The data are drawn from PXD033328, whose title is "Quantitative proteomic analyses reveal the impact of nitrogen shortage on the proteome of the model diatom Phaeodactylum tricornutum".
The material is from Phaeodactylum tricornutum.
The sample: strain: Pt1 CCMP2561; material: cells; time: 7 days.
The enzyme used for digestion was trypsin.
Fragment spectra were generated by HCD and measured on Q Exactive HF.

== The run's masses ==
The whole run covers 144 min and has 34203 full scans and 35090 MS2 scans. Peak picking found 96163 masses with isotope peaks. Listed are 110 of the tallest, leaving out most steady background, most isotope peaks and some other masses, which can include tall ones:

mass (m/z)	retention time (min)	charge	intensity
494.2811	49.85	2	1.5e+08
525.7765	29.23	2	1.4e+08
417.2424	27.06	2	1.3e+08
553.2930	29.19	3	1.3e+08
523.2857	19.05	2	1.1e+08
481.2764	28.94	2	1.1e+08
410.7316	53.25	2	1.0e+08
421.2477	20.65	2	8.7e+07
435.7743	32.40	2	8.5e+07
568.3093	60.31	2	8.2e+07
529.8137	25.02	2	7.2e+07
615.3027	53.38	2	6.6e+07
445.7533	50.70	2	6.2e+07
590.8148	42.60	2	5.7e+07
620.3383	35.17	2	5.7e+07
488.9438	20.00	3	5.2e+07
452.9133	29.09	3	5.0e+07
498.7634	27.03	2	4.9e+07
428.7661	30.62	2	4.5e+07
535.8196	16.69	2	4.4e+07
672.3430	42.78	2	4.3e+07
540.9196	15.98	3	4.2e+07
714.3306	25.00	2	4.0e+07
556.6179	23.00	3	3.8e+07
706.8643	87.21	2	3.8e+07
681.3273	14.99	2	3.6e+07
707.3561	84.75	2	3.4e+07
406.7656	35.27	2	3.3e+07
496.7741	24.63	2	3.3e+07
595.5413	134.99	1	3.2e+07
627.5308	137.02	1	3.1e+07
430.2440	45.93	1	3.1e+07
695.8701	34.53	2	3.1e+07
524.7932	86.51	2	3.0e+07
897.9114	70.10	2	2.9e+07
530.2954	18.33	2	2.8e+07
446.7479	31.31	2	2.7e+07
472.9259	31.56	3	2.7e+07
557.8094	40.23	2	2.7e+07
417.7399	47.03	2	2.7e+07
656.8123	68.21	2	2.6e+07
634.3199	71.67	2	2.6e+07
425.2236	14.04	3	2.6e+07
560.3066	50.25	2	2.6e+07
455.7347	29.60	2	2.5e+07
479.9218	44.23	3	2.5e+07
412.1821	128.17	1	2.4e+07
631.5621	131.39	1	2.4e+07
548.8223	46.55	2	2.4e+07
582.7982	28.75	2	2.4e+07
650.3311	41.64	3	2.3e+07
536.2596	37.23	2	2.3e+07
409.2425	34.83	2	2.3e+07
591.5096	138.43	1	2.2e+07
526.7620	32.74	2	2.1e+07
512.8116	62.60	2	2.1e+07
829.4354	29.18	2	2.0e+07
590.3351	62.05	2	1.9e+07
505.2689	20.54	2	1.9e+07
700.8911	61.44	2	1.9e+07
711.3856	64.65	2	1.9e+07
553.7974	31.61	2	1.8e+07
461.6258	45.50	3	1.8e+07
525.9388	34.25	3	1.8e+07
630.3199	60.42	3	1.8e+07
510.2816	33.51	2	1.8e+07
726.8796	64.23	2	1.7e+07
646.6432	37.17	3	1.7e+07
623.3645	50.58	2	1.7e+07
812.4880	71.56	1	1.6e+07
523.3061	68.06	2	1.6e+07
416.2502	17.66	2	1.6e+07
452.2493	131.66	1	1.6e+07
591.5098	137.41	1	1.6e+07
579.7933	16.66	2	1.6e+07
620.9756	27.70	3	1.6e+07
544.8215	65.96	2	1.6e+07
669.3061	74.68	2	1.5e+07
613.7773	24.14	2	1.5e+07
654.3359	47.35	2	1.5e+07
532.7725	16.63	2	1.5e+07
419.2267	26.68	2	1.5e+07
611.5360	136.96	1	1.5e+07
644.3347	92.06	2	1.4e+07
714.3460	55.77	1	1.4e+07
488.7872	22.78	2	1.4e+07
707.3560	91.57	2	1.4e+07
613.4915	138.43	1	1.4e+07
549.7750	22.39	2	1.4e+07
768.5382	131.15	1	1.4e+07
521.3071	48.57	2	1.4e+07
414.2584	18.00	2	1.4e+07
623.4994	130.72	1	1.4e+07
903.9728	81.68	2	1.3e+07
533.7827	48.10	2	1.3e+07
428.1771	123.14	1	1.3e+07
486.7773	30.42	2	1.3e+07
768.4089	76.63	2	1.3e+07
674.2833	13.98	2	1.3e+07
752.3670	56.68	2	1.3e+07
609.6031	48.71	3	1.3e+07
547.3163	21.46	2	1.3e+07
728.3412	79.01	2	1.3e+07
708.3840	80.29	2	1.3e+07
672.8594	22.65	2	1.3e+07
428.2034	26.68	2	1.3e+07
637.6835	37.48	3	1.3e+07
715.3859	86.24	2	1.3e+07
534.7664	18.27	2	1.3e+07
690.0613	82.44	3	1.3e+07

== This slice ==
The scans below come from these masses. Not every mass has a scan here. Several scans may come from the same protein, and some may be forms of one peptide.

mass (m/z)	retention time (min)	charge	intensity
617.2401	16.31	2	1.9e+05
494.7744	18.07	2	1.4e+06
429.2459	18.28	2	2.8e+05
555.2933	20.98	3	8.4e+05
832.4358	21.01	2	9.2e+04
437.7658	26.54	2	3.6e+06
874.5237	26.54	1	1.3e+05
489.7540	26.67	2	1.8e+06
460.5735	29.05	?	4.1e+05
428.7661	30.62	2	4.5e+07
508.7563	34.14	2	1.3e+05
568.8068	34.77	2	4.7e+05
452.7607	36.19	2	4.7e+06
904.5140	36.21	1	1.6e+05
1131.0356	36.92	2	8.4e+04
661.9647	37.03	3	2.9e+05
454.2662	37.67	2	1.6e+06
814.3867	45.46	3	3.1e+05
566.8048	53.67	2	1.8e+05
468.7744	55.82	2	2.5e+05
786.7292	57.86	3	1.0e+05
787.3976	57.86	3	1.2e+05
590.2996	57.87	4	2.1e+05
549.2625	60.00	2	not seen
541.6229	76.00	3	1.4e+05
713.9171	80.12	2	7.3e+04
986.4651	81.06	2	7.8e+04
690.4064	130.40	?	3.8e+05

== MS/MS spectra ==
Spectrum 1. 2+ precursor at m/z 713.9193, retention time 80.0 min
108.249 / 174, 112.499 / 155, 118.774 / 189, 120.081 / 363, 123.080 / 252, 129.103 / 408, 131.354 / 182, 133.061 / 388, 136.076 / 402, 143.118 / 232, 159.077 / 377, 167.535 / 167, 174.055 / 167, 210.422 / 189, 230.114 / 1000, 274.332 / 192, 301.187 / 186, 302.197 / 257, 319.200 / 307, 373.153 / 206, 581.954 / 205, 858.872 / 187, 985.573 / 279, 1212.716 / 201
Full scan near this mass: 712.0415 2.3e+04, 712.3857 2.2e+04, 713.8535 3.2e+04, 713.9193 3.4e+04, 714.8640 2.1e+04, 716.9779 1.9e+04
Explained peaks: y11 at 985.573 | b2 +SA at 159.077 | b3 +A at 230.114 | y1-H2O at 129.103
Best hit: SAAVIGGGLLGLEAAK
Chance of being right: 60%
Not ruled out: n/a

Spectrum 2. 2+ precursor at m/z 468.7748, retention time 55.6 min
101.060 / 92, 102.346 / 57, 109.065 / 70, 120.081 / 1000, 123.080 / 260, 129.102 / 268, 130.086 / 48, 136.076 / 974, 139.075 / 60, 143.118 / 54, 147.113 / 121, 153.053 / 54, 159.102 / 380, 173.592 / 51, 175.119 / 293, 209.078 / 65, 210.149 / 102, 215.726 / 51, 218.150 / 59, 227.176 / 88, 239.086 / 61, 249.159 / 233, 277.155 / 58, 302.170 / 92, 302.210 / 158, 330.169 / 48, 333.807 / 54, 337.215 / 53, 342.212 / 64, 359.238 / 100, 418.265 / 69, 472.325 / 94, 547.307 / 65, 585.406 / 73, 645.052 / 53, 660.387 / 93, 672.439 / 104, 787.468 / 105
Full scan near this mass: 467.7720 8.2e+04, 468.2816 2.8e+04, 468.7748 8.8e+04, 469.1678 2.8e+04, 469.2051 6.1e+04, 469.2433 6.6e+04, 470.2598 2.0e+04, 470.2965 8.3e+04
Explained peaks: y1 +K at 147.113 | y2 +A at 218.150 | y4 +SL at 418.265 | y5 +E at 547.307 | y6 +L at 660.387 | b2 +YL at 277.155 | y1-H2O at 129.102 | y1-NH3 at 130.086 | a2 at 249.159 | immonium Y at 136.076
Best hit: YLLESLAK
Chance of being right: 99%
Not ruled out: n/a

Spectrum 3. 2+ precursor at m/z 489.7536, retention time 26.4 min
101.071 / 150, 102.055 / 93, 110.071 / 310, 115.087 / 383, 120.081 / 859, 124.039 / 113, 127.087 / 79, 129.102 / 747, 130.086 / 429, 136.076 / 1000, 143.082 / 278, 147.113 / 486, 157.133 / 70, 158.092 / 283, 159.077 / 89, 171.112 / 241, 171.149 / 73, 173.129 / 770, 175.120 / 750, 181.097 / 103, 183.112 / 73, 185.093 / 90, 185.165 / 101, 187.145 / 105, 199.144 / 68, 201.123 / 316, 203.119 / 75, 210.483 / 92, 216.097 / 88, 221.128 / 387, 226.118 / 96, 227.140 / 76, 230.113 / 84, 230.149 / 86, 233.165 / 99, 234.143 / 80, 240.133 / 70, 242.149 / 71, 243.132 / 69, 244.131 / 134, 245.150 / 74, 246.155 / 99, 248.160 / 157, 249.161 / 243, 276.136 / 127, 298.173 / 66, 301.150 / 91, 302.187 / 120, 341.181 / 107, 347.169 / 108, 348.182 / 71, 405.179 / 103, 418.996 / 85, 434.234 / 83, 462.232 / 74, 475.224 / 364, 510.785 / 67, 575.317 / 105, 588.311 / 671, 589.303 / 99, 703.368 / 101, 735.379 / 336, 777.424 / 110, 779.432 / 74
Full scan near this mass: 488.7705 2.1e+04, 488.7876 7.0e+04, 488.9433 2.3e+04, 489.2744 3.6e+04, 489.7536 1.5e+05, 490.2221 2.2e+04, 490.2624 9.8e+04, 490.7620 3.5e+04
Explained peaks: y1 +R at 175.120 | y3 +GD at 347.169 | y4 +Q at 475.224 | y5 +L at 588.311 | y6 +F at 735.379 | b2 +AA at 143.082 | b3 +T at 244.131 | y1-NH3 at 158.092 | b3-H2O at 226.118 | a2 at 115.087 | immonium Q at 101.071 | immonium F at 120.081
Best hit: AATFLQGDR
Chance of being right: 99%
Not ruled out: n/a

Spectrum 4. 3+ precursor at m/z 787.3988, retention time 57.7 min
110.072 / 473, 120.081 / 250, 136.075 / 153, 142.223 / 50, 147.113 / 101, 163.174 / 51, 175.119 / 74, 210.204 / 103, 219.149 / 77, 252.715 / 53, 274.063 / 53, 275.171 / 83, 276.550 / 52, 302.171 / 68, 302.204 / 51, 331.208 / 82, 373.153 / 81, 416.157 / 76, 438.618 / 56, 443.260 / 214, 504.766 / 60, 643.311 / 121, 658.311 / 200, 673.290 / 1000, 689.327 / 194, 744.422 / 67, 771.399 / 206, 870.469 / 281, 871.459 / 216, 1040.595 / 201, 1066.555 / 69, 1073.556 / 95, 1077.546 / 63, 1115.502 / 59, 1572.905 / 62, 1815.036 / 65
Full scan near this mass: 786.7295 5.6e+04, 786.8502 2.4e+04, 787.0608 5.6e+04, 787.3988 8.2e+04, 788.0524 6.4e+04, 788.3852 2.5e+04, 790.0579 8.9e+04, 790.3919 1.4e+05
Explained peaks: y1 +K at 147.113 | y3 +GA at 275.171 | y5 +PA at 443.260 | y11 at 1073.556 | b6 at 658.311 | b7 +I at 771.399 | b8 +V at 870.469 | b11^2+ +HYD at 643.311 | int HYD at 416.157 | immonium H at 110.072 | immonium F at 120.081 | immonium Y at 136.075
Best hit: ARDSVEIVHYDPGTVEFPAGAK isolated at M+2
Chance of being right: 90%
Not ruled out: n/a

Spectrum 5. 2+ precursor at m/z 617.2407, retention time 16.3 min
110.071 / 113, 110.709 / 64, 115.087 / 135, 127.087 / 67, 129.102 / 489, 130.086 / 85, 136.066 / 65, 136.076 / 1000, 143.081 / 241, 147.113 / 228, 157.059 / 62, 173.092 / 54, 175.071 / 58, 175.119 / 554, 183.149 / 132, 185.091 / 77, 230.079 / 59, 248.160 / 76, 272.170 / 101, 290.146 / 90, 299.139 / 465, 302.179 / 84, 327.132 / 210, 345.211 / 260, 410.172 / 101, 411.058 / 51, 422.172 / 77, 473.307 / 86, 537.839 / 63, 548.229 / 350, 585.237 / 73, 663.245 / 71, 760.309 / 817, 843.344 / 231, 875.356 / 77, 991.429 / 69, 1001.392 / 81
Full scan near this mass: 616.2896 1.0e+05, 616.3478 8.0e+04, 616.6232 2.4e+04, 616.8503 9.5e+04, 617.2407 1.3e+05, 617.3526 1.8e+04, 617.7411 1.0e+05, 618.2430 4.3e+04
Explained peaks: y1 +R at 175.119 | y2 +D at 290.146 | y4 +EE at 548.229 | y6 +PD at 760.309 | b2 +YY at 327.132 | y7-CH4SO at 843.344 | b3-CH4SO at 410.172 | a2 at 299.139 | precursor-CH4SO^2+ at 585.237 | immonium Y at 136.076
Best hit: YYM(ox)PDEEDR
Chance of being right: 99%
Not ruled out: n/a

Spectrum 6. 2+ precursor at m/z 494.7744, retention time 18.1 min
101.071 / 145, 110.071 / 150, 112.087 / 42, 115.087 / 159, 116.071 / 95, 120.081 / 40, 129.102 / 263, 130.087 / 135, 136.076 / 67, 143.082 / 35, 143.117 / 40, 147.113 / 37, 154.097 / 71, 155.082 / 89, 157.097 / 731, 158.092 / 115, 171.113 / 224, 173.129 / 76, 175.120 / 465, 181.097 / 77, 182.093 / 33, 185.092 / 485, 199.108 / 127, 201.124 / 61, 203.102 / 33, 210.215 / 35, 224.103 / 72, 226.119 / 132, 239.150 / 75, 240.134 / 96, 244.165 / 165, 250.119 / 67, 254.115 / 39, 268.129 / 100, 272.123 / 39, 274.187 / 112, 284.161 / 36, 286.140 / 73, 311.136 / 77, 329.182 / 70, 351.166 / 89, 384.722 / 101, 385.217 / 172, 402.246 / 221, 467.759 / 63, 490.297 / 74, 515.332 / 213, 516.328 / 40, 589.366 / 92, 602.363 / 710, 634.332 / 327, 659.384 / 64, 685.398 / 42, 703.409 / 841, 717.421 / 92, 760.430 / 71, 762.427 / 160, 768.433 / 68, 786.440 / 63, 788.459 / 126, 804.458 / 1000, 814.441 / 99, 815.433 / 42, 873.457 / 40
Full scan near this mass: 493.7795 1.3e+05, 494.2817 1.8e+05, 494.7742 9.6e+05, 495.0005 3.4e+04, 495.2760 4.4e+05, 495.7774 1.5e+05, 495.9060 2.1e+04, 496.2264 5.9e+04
Explained peaks: y1 +R at 175.120 | y2 +V at 274.187 | y3 +Q at 402.246 | y4 +I at 515.332 | y5 +S at 602.363 | y6 +T at 703.409 | y7 +T at 804.458 | b2 +SP at 185.092 | b3 +T at 286.140 | y1-NH3 at 158.092 | y3-NH3 at 385.217 | y6-H2O at 685.398 | y7-H2O at 786.440 | b3-H2O at 268.129 | a2 at 157.097 | int PT-CO at 171.113 | int SI-CO at 173.129 | int PT-H2O at 181.097 | int PT at 199.108 | int SI at 201.124 | int TT at 203.102 | int SIQ at 329.182 | immonium Q at 101.071 | immonium R-NH3 at 112.087
Best hit: SPTTSIQVR
Chance of being right: 99%
Not ruled out: n/a

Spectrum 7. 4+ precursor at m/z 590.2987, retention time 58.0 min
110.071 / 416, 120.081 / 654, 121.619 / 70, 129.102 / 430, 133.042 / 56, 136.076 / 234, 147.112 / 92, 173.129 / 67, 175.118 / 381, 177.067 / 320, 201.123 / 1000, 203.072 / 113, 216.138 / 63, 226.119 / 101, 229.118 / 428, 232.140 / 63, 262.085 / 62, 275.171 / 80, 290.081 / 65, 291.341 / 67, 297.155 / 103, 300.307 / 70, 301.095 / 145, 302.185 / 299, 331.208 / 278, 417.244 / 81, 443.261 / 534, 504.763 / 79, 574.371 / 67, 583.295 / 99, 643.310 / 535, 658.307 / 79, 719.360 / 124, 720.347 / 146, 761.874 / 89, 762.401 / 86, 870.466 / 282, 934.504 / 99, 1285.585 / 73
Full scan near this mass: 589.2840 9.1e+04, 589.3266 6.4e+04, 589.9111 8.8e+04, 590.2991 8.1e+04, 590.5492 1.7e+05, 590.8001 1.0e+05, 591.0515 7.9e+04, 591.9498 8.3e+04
Explained peaks: y1 +K at 147.112 | y3 +GA at 275.171 | y5 +PA at 443.261 | b6 at 658.307 | b8 +IV at 870.466 | b11^2+ +HYD at 643.310 | b13^2+ +PG at 720.347 | y1-H2O at 129.102 | y2-NH3 at 201.123 | int PAG at 226.119 | int VE at 229.118 | int PAGA at 297.155 | immonium H at 110.071 | immonium F at 120.081 | immonium Y at 136.076
Best hit: ARDSVEIVHYDPGTVEFPAGAK
Chance of being right: 90%
Not ruled out: n/a

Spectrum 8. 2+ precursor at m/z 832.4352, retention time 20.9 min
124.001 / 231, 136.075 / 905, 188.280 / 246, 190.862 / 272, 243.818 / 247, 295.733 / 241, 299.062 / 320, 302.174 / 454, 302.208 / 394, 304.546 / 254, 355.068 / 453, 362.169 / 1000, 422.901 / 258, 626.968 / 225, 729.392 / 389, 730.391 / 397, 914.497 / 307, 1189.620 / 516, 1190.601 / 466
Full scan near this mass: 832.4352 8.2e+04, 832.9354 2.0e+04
Explained peaks: y7 at 729.392 | y9 +GK at 914.497 | y12 +SST at 1189.620 | b3 +TPY at 362.169 | immonium Y at 136.075
Best hit: TPYLSSTGKPVEAGTR
Chance of being right: 90%
Not ruled out: n/a

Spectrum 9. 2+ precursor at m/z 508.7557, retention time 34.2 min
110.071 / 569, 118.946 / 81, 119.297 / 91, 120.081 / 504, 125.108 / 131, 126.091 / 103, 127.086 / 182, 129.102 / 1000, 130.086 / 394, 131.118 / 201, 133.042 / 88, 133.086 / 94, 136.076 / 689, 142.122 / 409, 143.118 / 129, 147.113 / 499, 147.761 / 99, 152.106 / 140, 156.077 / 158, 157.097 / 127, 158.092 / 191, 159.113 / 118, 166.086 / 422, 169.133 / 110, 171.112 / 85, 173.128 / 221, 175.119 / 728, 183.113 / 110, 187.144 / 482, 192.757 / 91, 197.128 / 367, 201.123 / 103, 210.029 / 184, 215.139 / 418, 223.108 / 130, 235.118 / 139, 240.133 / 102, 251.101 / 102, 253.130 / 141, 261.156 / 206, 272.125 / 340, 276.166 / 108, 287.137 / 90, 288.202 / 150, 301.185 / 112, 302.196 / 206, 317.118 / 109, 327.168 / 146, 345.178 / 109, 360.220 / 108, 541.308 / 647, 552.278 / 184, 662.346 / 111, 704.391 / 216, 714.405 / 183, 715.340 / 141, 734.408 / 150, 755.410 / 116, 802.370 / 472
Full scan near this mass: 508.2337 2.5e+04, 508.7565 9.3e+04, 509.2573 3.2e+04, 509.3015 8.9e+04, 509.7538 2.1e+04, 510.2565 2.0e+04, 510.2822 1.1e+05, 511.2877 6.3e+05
Explained peaks: y1 +R at 175.119 | y2 +T at 276.166 | y4 +FE at 552.278 | y5 +Y at 715.340 | y6 +S at 802.370 | b2 +LT at 215.139 | y1-NH3 at 158.092 | b2-H2O at 197.128 | a2 at 187.144 | immonium F at 120.081 | immonium Y at 136.076
Best hit: LTSYFETR
Chance of being right: 98%
Not ruled out: n/a

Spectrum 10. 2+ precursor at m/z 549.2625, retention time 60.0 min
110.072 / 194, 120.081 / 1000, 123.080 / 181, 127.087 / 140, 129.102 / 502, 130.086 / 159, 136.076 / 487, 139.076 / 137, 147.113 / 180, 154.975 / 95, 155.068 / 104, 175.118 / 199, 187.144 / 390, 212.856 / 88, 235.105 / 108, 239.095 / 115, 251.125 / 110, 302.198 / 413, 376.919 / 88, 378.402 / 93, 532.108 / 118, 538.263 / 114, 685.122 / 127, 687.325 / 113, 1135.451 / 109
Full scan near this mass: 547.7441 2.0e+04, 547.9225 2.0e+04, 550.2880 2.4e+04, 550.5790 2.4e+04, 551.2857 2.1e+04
Explained peaks: none
Best hit: no peptide assigned

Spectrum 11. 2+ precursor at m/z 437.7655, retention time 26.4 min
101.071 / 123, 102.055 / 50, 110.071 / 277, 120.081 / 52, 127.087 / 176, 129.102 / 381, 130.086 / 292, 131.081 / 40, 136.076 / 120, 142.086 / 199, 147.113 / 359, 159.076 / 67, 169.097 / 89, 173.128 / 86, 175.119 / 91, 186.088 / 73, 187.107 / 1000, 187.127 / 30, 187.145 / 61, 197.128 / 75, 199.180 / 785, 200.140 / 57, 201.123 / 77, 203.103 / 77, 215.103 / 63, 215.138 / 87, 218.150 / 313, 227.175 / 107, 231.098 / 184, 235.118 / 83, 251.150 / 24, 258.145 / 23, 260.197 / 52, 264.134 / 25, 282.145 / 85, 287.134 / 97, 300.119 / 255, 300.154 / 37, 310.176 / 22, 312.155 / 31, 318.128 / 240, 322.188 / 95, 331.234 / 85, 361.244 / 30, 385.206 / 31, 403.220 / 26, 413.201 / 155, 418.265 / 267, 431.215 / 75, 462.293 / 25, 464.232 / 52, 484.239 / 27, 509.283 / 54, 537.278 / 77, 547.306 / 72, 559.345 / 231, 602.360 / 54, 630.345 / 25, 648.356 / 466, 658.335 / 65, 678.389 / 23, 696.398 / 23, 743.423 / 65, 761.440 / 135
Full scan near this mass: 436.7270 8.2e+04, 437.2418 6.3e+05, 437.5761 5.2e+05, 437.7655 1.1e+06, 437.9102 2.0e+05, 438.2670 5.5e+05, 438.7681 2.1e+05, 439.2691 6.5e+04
Explained peaks: y1 +K at 147.113 | y2 +A at 218.150 | y3 +I at 331.234 | y4 +S at 418.265 | y5 +E at 547.306 | y6 +T at 648.356 | y7 +L at 761.440 | b2 +LL at 227.175 | y1-H2O at 129.102 | y1-NH3 at 130.086 | y2-H2O at 200.140 | y2-NH3 at 201.123 | y6-H2O at 630.345 | y7-H2O at 743.423 | a2 at 199.180 | int TES-H2O at 300.119 | int TES at 318.128 | int LTES at 431.215 | immonium E at 102.055
Best hit: LLTESIAK
Chance of being right: 99%
Not ruled out: n/a

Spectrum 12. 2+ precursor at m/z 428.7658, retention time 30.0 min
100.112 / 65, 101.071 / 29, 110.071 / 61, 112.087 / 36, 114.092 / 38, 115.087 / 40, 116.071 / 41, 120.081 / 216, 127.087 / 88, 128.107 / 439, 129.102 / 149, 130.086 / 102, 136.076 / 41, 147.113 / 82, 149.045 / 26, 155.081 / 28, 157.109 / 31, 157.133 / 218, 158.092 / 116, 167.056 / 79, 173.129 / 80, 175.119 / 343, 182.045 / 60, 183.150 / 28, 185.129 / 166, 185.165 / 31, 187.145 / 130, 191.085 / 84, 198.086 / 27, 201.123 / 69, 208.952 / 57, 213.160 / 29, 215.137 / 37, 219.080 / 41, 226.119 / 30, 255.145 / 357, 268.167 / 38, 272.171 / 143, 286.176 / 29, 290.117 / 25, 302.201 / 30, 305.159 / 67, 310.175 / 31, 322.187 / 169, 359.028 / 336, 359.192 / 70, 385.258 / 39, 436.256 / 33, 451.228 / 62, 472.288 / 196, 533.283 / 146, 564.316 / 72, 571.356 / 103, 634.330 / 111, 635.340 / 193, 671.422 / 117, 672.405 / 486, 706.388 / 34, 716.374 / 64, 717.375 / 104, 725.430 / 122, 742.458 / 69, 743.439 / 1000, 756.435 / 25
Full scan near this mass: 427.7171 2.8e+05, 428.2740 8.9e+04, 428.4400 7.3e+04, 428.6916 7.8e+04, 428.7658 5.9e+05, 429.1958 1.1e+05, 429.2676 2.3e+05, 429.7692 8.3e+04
Explained peaks: y1 +R at 175.119 | y2 +P at 272.171 | y3 +I at 385.258 | y5 +SV at 571.356 | y7 +TA at 743.439 | b2 +LT at 215.137 | b3 +A at 286.176 | y1-H2O at 157.109 | y1-NH3 at 158.092 | y2-NH3 at 255.145 | y7-H2O at 725.430 | b3-H2O at 268.167 | a2 at 187.145 | int TASV at 359.192 | immonium R-NH3 at 112.087
Best hit: LTASVIPR
Chance of being right: 70%
Not ruled out: LTASLVPR (10%)
Different peptides fit this precursor.

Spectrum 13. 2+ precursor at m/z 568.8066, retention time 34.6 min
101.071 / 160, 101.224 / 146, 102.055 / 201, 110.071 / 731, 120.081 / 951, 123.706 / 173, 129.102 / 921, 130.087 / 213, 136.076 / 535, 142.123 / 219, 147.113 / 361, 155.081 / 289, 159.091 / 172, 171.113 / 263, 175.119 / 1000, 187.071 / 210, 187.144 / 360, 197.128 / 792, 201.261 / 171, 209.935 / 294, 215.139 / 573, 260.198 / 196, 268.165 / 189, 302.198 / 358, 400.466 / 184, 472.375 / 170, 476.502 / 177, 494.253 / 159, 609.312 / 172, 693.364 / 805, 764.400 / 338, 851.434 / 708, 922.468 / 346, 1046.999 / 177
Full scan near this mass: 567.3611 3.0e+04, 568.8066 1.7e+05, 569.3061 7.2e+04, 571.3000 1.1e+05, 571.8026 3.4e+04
Explained peaks: y1 +R at 175.119 | y7 at 693.364 | y8 +A at 764.400 | y9 +S at 851.434 | y10 +A at 922.468 | b2 +LT at 215.139 | b2-H2O at 197.128 | b3-H2O at 268.165 | a2 at 187.144 | immonium F at 120.081
Best hit: LTASAGGAFSVR
Chance of being right: 90%
Not ruled out: n/a

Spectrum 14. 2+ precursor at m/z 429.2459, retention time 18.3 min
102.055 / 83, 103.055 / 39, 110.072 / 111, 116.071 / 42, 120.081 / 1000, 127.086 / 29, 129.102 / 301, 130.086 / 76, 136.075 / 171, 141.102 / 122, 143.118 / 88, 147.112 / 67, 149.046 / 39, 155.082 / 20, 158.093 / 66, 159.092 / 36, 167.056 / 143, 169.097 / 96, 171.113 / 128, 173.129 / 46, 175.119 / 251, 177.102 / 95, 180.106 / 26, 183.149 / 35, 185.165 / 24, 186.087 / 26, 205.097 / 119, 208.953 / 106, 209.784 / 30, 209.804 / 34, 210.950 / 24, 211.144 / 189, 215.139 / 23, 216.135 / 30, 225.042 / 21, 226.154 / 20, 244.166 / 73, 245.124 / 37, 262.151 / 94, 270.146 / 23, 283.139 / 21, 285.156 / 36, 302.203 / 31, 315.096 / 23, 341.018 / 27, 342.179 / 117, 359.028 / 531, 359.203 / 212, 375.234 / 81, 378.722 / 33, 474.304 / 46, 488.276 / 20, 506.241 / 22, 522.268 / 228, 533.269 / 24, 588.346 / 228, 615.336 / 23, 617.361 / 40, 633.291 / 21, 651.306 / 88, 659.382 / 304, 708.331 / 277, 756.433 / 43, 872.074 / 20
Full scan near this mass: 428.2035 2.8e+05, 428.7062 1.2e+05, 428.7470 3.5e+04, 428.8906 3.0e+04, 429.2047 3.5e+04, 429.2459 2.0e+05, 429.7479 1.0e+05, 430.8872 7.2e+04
Explained peaks: y1 +R at 175.119 | y2 +S at 262.151 | y3 +L at 375.234 | y4 +V at 474.304 | y5 +N at 588.346 | y6 +A at 659.382 | y7 +P at 756.433 | y7^2+ at 378.722 | b3 +TPA at 270.146 | y1-NH3 at 158.093 | y2-NH3 at 245.124 | a2 at 171.113 | int PAN at 283.139 | int ANV at 285.156
Best hit: TPANVLSR
Chance of being right: 99%
Not ruled out: n/a

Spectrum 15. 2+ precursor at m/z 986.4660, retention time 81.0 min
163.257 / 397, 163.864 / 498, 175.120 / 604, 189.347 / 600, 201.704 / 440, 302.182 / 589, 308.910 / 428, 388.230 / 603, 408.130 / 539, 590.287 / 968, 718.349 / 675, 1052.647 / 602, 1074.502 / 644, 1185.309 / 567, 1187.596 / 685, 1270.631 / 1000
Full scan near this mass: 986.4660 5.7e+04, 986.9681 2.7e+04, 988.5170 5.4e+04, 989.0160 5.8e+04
Explained peaks: y1 +R at 175.120 | y3 +NV at 388.230 | y5 +SD at 590.287 | y6 +Q at 718.349 | y9 +DQL at 1074.502 | y10 +L at 1187.596 | y11-CH4SO at 1270.631
Best hit: GAGGTFFM(ox)LDQLQSDNVR
Chance of being right: 90%
Not ruled out: n/a

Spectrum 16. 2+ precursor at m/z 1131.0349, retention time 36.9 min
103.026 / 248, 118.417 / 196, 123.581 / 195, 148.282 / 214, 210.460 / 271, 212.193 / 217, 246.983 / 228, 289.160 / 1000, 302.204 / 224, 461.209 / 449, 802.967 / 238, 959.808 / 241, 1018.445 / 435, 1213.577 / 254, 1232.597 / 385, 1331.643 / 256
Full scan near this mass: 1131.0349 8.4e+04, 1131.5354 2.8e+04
Explained peaks: y2 +NR at 289.160 | y4 +GD at 461.209 | y9 at 1018.445 | y11 +TI at 1232.597 | y12 +V at 1331.643
Best hit: LTASADNQEVTISQQVDGDNR
Chance of being right: 90%
Not ruled out: n/a

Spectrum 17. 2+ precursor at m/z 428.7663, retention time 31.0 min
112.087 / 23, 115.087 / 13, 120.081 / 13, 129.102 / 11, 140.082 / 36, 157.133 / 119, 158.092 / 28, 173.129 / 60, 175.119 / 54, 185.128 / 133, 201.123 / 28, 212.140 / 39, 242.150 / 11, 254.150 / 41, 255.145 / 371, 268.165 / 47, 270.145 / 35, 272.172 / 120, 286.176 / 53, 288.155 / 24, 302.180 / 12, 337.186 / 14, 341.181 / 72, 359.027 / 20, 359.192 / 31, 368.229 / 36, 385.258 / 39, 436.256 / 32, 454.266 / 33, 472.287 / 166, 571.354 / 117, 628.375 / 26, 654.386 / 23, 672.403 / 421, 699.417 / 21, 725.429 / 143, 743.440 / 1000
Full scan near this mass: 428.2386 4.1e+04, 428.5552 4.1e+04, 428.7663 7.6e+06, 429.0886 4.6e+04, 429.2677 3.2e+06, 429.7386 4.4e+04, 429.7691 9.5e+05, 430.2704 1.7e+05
Explained peaks: y1 +R at 175.119 | y2 +P at 272.172 | y3 +I at 385.258 | y5 +SV at 571.354 | y6 +T at 672.403 | y7 +A at 743.440 | b2 +LA at 185.128 | b3 +T at 286.176 | y1-NH3 at 158.092 | y2-NH3 at 255.145 | y3-NH3 at 368.229 | y6-H2O at 654.386 | y7-H2O at 725.429 | b3-H2O at 268.165 | b5-H2O at 454.266 | a2 at 157.133 | int TSV-H2O at 270.145 | int TSV at 288.155 | int ATSV at 359.192 | immonium R-NH3 at 112.087
Best hit: LATSVIPR
Chance of being right: 75%
Not ruled out: n/a

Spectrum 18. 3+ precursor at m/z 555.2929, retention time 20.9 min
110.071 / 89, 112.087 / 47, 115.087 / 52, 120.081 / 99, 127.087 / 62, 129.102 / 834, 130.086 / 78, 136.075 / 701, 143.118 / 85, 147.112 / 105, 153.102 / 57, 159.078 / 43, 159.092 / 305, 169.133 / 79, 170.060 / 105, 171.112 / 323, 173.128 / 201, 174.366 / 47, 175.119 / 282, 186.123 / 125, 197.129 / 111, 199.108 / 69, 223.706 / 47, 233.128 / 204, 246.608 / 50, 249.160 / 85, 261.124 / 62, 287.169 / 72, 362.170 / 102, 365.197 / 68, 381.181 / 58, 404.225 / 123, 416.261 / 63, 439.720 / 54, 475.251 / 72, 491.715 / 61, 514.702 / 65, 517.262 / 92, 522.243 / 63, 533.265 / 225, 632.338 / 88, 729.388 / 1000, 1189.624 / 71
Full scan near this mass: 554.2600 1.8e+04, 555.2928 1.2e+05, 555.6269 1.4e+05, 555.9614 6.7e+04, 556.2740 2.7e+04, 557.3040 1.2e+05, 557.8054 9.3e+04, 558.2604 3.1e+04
Same neutral mass as scan 8, at another charge and at about the same time. Recurring here: that scan's b3, y7 and y12.
Explained peaks: y1 +R at 175.119 | y4 +AGT at 404.225 | y5 +E at 533.265 | y6 +V at 632.338 | y7 +P at 729.388 | y7^2+ at 365.197 | y12 at 1189.624 | b2 +TP at 199.108 | b3 +Y at 362.170 | b4 +L at 475.251 | a2 at 171.112 | int TG at 159.078 | int PV-CO at 169.133 | int GK at 186.123 | int PV at 197.129 | int PY-CO at 233.128 | int PY at 261.124 | int TGK at 287.169 | immonium R-NH3 at 112.087 | immonium Y at 136.075
Best hit: TPYLSSTGKPVEAGTR
Chance of being right: 99%
Not ruled out: n/a

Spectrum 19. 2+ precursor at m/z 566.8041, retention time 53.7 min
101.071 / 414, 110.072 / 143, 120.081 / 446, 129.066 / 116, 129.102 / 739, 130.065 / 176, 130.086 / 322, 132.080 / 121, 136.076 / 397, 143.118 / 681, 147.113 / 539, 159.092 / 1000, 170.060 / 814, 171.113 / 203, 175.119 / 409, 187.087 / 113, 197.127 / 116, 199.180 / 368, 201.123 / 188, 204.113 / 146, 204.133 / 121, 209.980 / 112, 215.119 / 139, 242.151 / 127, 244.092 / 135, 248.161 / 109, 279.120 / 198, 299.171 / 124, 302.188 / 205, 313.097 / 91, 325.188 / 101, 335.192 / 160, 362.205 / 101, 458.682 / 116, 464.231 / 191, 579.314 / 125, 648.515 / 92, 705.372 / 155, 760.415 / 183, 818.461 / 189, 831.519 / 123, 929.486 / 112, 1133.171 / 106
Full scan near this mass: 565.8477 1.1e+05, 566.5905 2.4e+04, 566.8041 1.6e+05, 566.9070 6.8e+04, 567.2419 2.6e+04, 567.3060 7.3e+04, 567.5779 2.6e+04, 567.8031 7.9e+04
Explained peaks: y1 +K at 147.113 | y2 +T at 248.161 | y3 +S at 335.192 | y4 +E at 464.231 | y7 +GAI at 705.372 | y8 +L at 818.461 | y1-H2O at 129.102 | y1-NH3 at 130.086 | y9-NH3 at 929.486 | int LGA at 242.151 | int QLG at 299.171 | immonium Q at 101.071 | immonium W at 159.092
Best hit: WQLGAIESTK
Chance of being right: 99%
Not ruled out: n/a

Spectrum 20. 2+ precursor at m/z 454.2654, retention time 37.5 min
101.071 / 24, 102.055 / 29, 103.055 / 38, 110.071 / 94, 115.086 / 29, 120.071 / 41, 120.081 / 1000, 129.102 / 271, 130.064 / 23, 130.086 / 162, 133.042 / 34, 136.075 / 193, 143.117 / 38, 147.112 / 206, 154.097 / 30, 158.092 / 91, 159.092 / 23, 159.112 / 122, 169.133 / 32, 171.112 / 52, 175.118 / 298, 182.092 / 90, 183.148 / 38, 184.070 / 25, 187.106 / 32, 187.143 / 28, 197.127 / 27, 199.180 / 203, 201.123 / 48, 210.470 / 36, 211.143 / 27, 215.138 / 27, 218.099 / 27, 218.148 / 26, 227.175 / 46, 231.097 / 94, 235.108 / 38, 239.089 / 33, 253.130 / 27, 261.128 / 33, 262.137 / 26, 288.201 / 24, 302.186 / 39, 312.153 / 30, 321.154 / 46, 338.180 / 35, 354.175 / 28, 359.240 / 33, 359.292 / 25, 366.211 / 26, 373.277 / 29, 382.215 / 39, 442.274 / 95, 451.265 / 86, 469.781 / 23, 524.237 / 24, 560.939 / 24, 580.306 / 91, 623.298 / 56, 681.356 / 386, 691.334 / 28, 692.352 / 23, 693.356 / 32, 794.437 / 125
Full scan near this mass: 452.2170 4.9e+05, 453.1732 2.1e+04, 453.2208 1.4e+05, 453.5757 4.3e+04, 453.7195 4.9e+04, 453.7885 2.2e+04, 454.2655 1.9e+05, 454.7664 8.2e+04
Explained peaks: y1 +R at 175.118 | y2 +Y at 338.180 | y3 +I at 451.265 | y4 +E at 580.306 | y5 +T at 681.356 | y6 +L at 794.437 | b2 +IL at 227.175 | y1-NH3 at 158.092 | y2-NH3 at 321.154 | a2 at 199.180 | immonium E at 102.055 | immonium Y at 136.075
Best hit: ILTEIYR
Chance of being right: 99%
Not ruled out: n/a

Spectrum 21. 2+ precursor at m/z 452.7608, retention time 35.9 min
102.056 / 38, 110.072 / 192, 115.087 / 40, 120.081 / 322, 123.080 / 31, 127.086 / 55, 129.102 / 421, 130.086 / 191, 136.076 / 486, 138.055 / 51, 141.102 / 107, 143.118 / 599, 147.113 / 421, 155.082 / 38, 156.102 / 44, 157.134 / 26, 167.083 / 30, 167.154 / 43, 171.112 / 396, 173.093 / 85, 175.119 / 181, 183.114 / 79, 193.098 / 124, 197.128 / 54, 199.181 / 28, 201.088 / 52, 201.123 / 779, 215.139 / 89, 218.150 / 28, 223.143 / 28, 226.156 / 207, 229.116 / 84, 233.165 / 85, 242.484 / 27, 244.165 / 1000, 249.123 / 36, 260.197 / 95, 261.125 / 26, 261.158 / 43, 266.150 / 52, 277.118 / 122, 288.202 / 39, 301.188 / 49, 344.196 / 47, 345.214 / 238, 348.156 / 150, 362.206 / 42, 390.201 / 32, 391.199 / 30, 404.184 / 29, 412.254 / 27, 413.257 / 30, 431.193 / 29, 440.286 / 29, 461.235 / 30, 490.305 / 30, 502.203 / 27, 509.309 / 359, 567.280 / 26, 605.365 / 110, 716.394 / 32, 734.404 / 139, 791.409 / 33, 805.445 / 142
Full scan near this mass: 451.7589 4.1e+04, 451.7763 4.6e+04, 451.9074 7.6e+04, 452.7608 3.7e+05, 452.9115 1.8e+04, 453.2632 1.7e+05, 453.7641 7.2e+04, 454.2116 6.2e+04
Explained peaks: y1 +K at 147.113 | y2 +P at 244.165 | y3 +T at 345.214 | y5 +FL at 605.365 | y6 +E at 734.404 | y7 +A at 805.445 | b2 +VA at 171.112 | y1-H2O at 129.102 | y1-NH3 at 130.086 | y2-H2O at 226.156 | y4-H2O at 440.286 | y6-H2O at 716.394 | a2 at 143.118 | int AE-CO at 173.093 | int LT-H2O at 197.128 | int AE at 201.088 | int LT at 215.139 | int FL-CO at 233.165 | int EF-CO at 249.123 | int FL at 261.158 | int EF at 277.118 | int FLT-H2O at 344.196 | int AEF at 348.156 | int FLT at 362.206 | int EFL at 390.201 | immonium E at 102.056 | immonium F at 120.081
Best hit: VAEFLTPK
Chance of being right: 99%
Not ruled out: n/a

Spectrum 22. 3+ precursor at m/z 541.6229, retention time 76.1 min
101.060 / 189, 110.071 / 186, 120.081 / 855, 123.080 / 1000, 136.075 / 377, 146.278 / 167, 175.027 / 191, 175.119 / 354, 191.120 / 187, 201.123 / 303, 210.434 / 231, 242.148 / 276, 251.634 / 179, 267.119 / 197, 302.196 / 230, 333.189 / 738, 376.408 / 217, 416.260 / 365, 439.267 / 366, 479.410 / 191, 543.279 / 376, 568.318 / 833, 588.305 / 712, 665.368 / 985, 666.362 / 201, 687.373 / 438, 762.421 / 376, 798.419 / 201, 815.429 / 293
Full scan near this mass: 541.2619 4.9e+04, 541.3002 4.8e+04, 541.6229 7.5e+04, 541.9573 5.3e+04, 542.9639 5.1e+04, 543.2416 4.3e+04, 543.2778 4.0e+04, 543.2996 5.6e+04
Explained peaks: y1 +R at 175.119 | y5 at 568.318 | y6 +P at 665.368 | y6^2+ at 333.189 | y7 +P at 762.421 | a2 at 191.120 | immonium F at 120.081
Best hit: FAVSLDDLPPPQAPR
Chance of being right: 90%
Not ruled out: n/a

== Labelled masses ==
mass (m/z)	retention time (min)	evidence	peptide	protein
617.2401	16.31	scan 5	YYM(ox)PDEEDR	Gfo/Idh/MocA-like oxidoreductase N-terminal domain-containing protein (B7GA38)
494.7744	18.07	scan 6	SPTTSIQVR	Gfo/Idh/MocA-like oxidoreductase N-terminal domain-containing protein (B7GA38)
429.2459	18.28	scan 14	TPANVLSR	PDS-like1
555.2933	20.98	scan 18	TPYLSSTGKPVEAGTR	PDS-like1
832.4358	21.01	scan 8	TPYLSSTGKPVEAGTR	PDS-like1
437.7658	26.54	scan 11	LLTESIAK	Gfo/Idh/MocA-like oxidoreductase N-terminal domain-containing protein (B7GA38)
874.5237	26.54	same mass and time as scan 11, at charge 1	LLTESIAK	Gfo/Idh/MocA-like oxidoreductase N-terminal domain-containing protein (B7GA38)
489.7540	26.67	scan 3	AATFLQGDR	NAD-dependent epimerase/dehydratase domain-containing protein (B7GB44)
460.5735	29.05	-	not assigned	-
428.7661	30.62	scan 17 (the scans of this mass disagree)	LATSVIPR (uncertain)	-
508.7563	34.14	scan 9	LTSYFETR	Pyridine nucleotide-disulfide oxidoreductase domain-containing protein 1 (A0A8J9TG59)
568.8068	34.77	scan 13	LTASAGGAFSVR	Gfo/Idh/MocA-like oxidoreductase N-terminal domain-containing protein (B7GA38)
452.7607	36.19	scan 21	VAEFLTPK	Gfo/Idh/MocA-like oxidoreductase N-terminal domain-containing protein (B7GA38)
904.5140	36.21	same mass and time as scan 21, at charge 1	VAEFLTPK	Gfo/Idh/MocA-like oxidoreductase N-terminal domain-containing protein (B7GA38)
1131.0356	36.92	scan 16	LTASADNQEVTISQQVDGDNR	Gfo/Idh/MocA-like oxidoreductase N-terminal domain-containing protein (B7GA38)
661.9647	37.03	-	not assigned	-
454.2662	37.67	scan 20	ILTEIYR	Uncharacterized protein (A0A8J9X3R6)
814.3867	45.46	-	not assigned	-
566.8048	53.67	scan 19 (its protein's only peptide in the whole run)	WQLGAIESTK	Uncharacterized protein (B7G7K9) (rests on one peptide)
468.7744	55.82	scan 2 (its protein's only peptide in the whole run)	YLLESLAK	Uncharacterized protein (B7FPC9) (rests on one peptide)
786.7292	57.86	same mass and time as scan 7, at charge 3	ARDSVEIVHYDPGTVEFPAGAK	NAD-dependent epimerase/dehydratase domain-containing protein (B7GB44)
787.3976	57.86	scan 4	ARDSVEIVHYDPGTVEFPAGAK isolated at M+2	NAD-dependent epimerase/dehydratase domain-containing protein (B7GB44)
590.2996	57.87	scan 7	ARDSVEIVHYDPGTVEFPAGAK	NAD-dependent epimerase/dehydratase domain-containing protein (B7GB44)
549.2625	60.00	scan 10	not assigned	-
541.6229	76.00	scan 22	FAVSLDDLPPPQAPR	Gfo/Idh/MocA-like oxidoreductase N-terminal domain-containing protein (B7GA38)
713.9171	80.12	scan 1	SAAVIGGGLLGLEAAK (uncertain)	Pyridine nucleotide-disulfide oxidoreductase domain-containing protein 1 (A0A8J9TG59), if the peptide is right
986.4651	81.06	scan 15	GAGGTFFM(ox)LDQLQSDNVR	PDS-like1
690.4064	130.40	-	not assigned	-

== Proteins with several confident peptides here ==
- Scans 3, 4 and 7: 2 peptides of NAD-dependent epimerase/dehydratase domain-containing protein (PHATRDRAFT_30466, B7GB44). These scans cover residues 72-80 and 263-284 of its 361 residues.
- Scans 5, 6, 11, 13, 16, 21 and 22: 7 peptides of Gfo/Idh/MocA-like oxidoreductase N-terminal domain-containing protein (PHATRDRAFT_49287, B7GA38). These scans cover residues 119-130, 173-193, 449-457, 879-893, 907-914, 1090-1098 and 1154-1161 of its 1167 residues.
- Scans 8, 14, 15 and 18: 3 peptides of PDS-like 1, phytoene desaturase-like protein, phytoene dehydrogenase-like protein (PDS-like1, B5Y509). These scans cover residues 50-65, 349-356 and 362-379 of its 545 residues.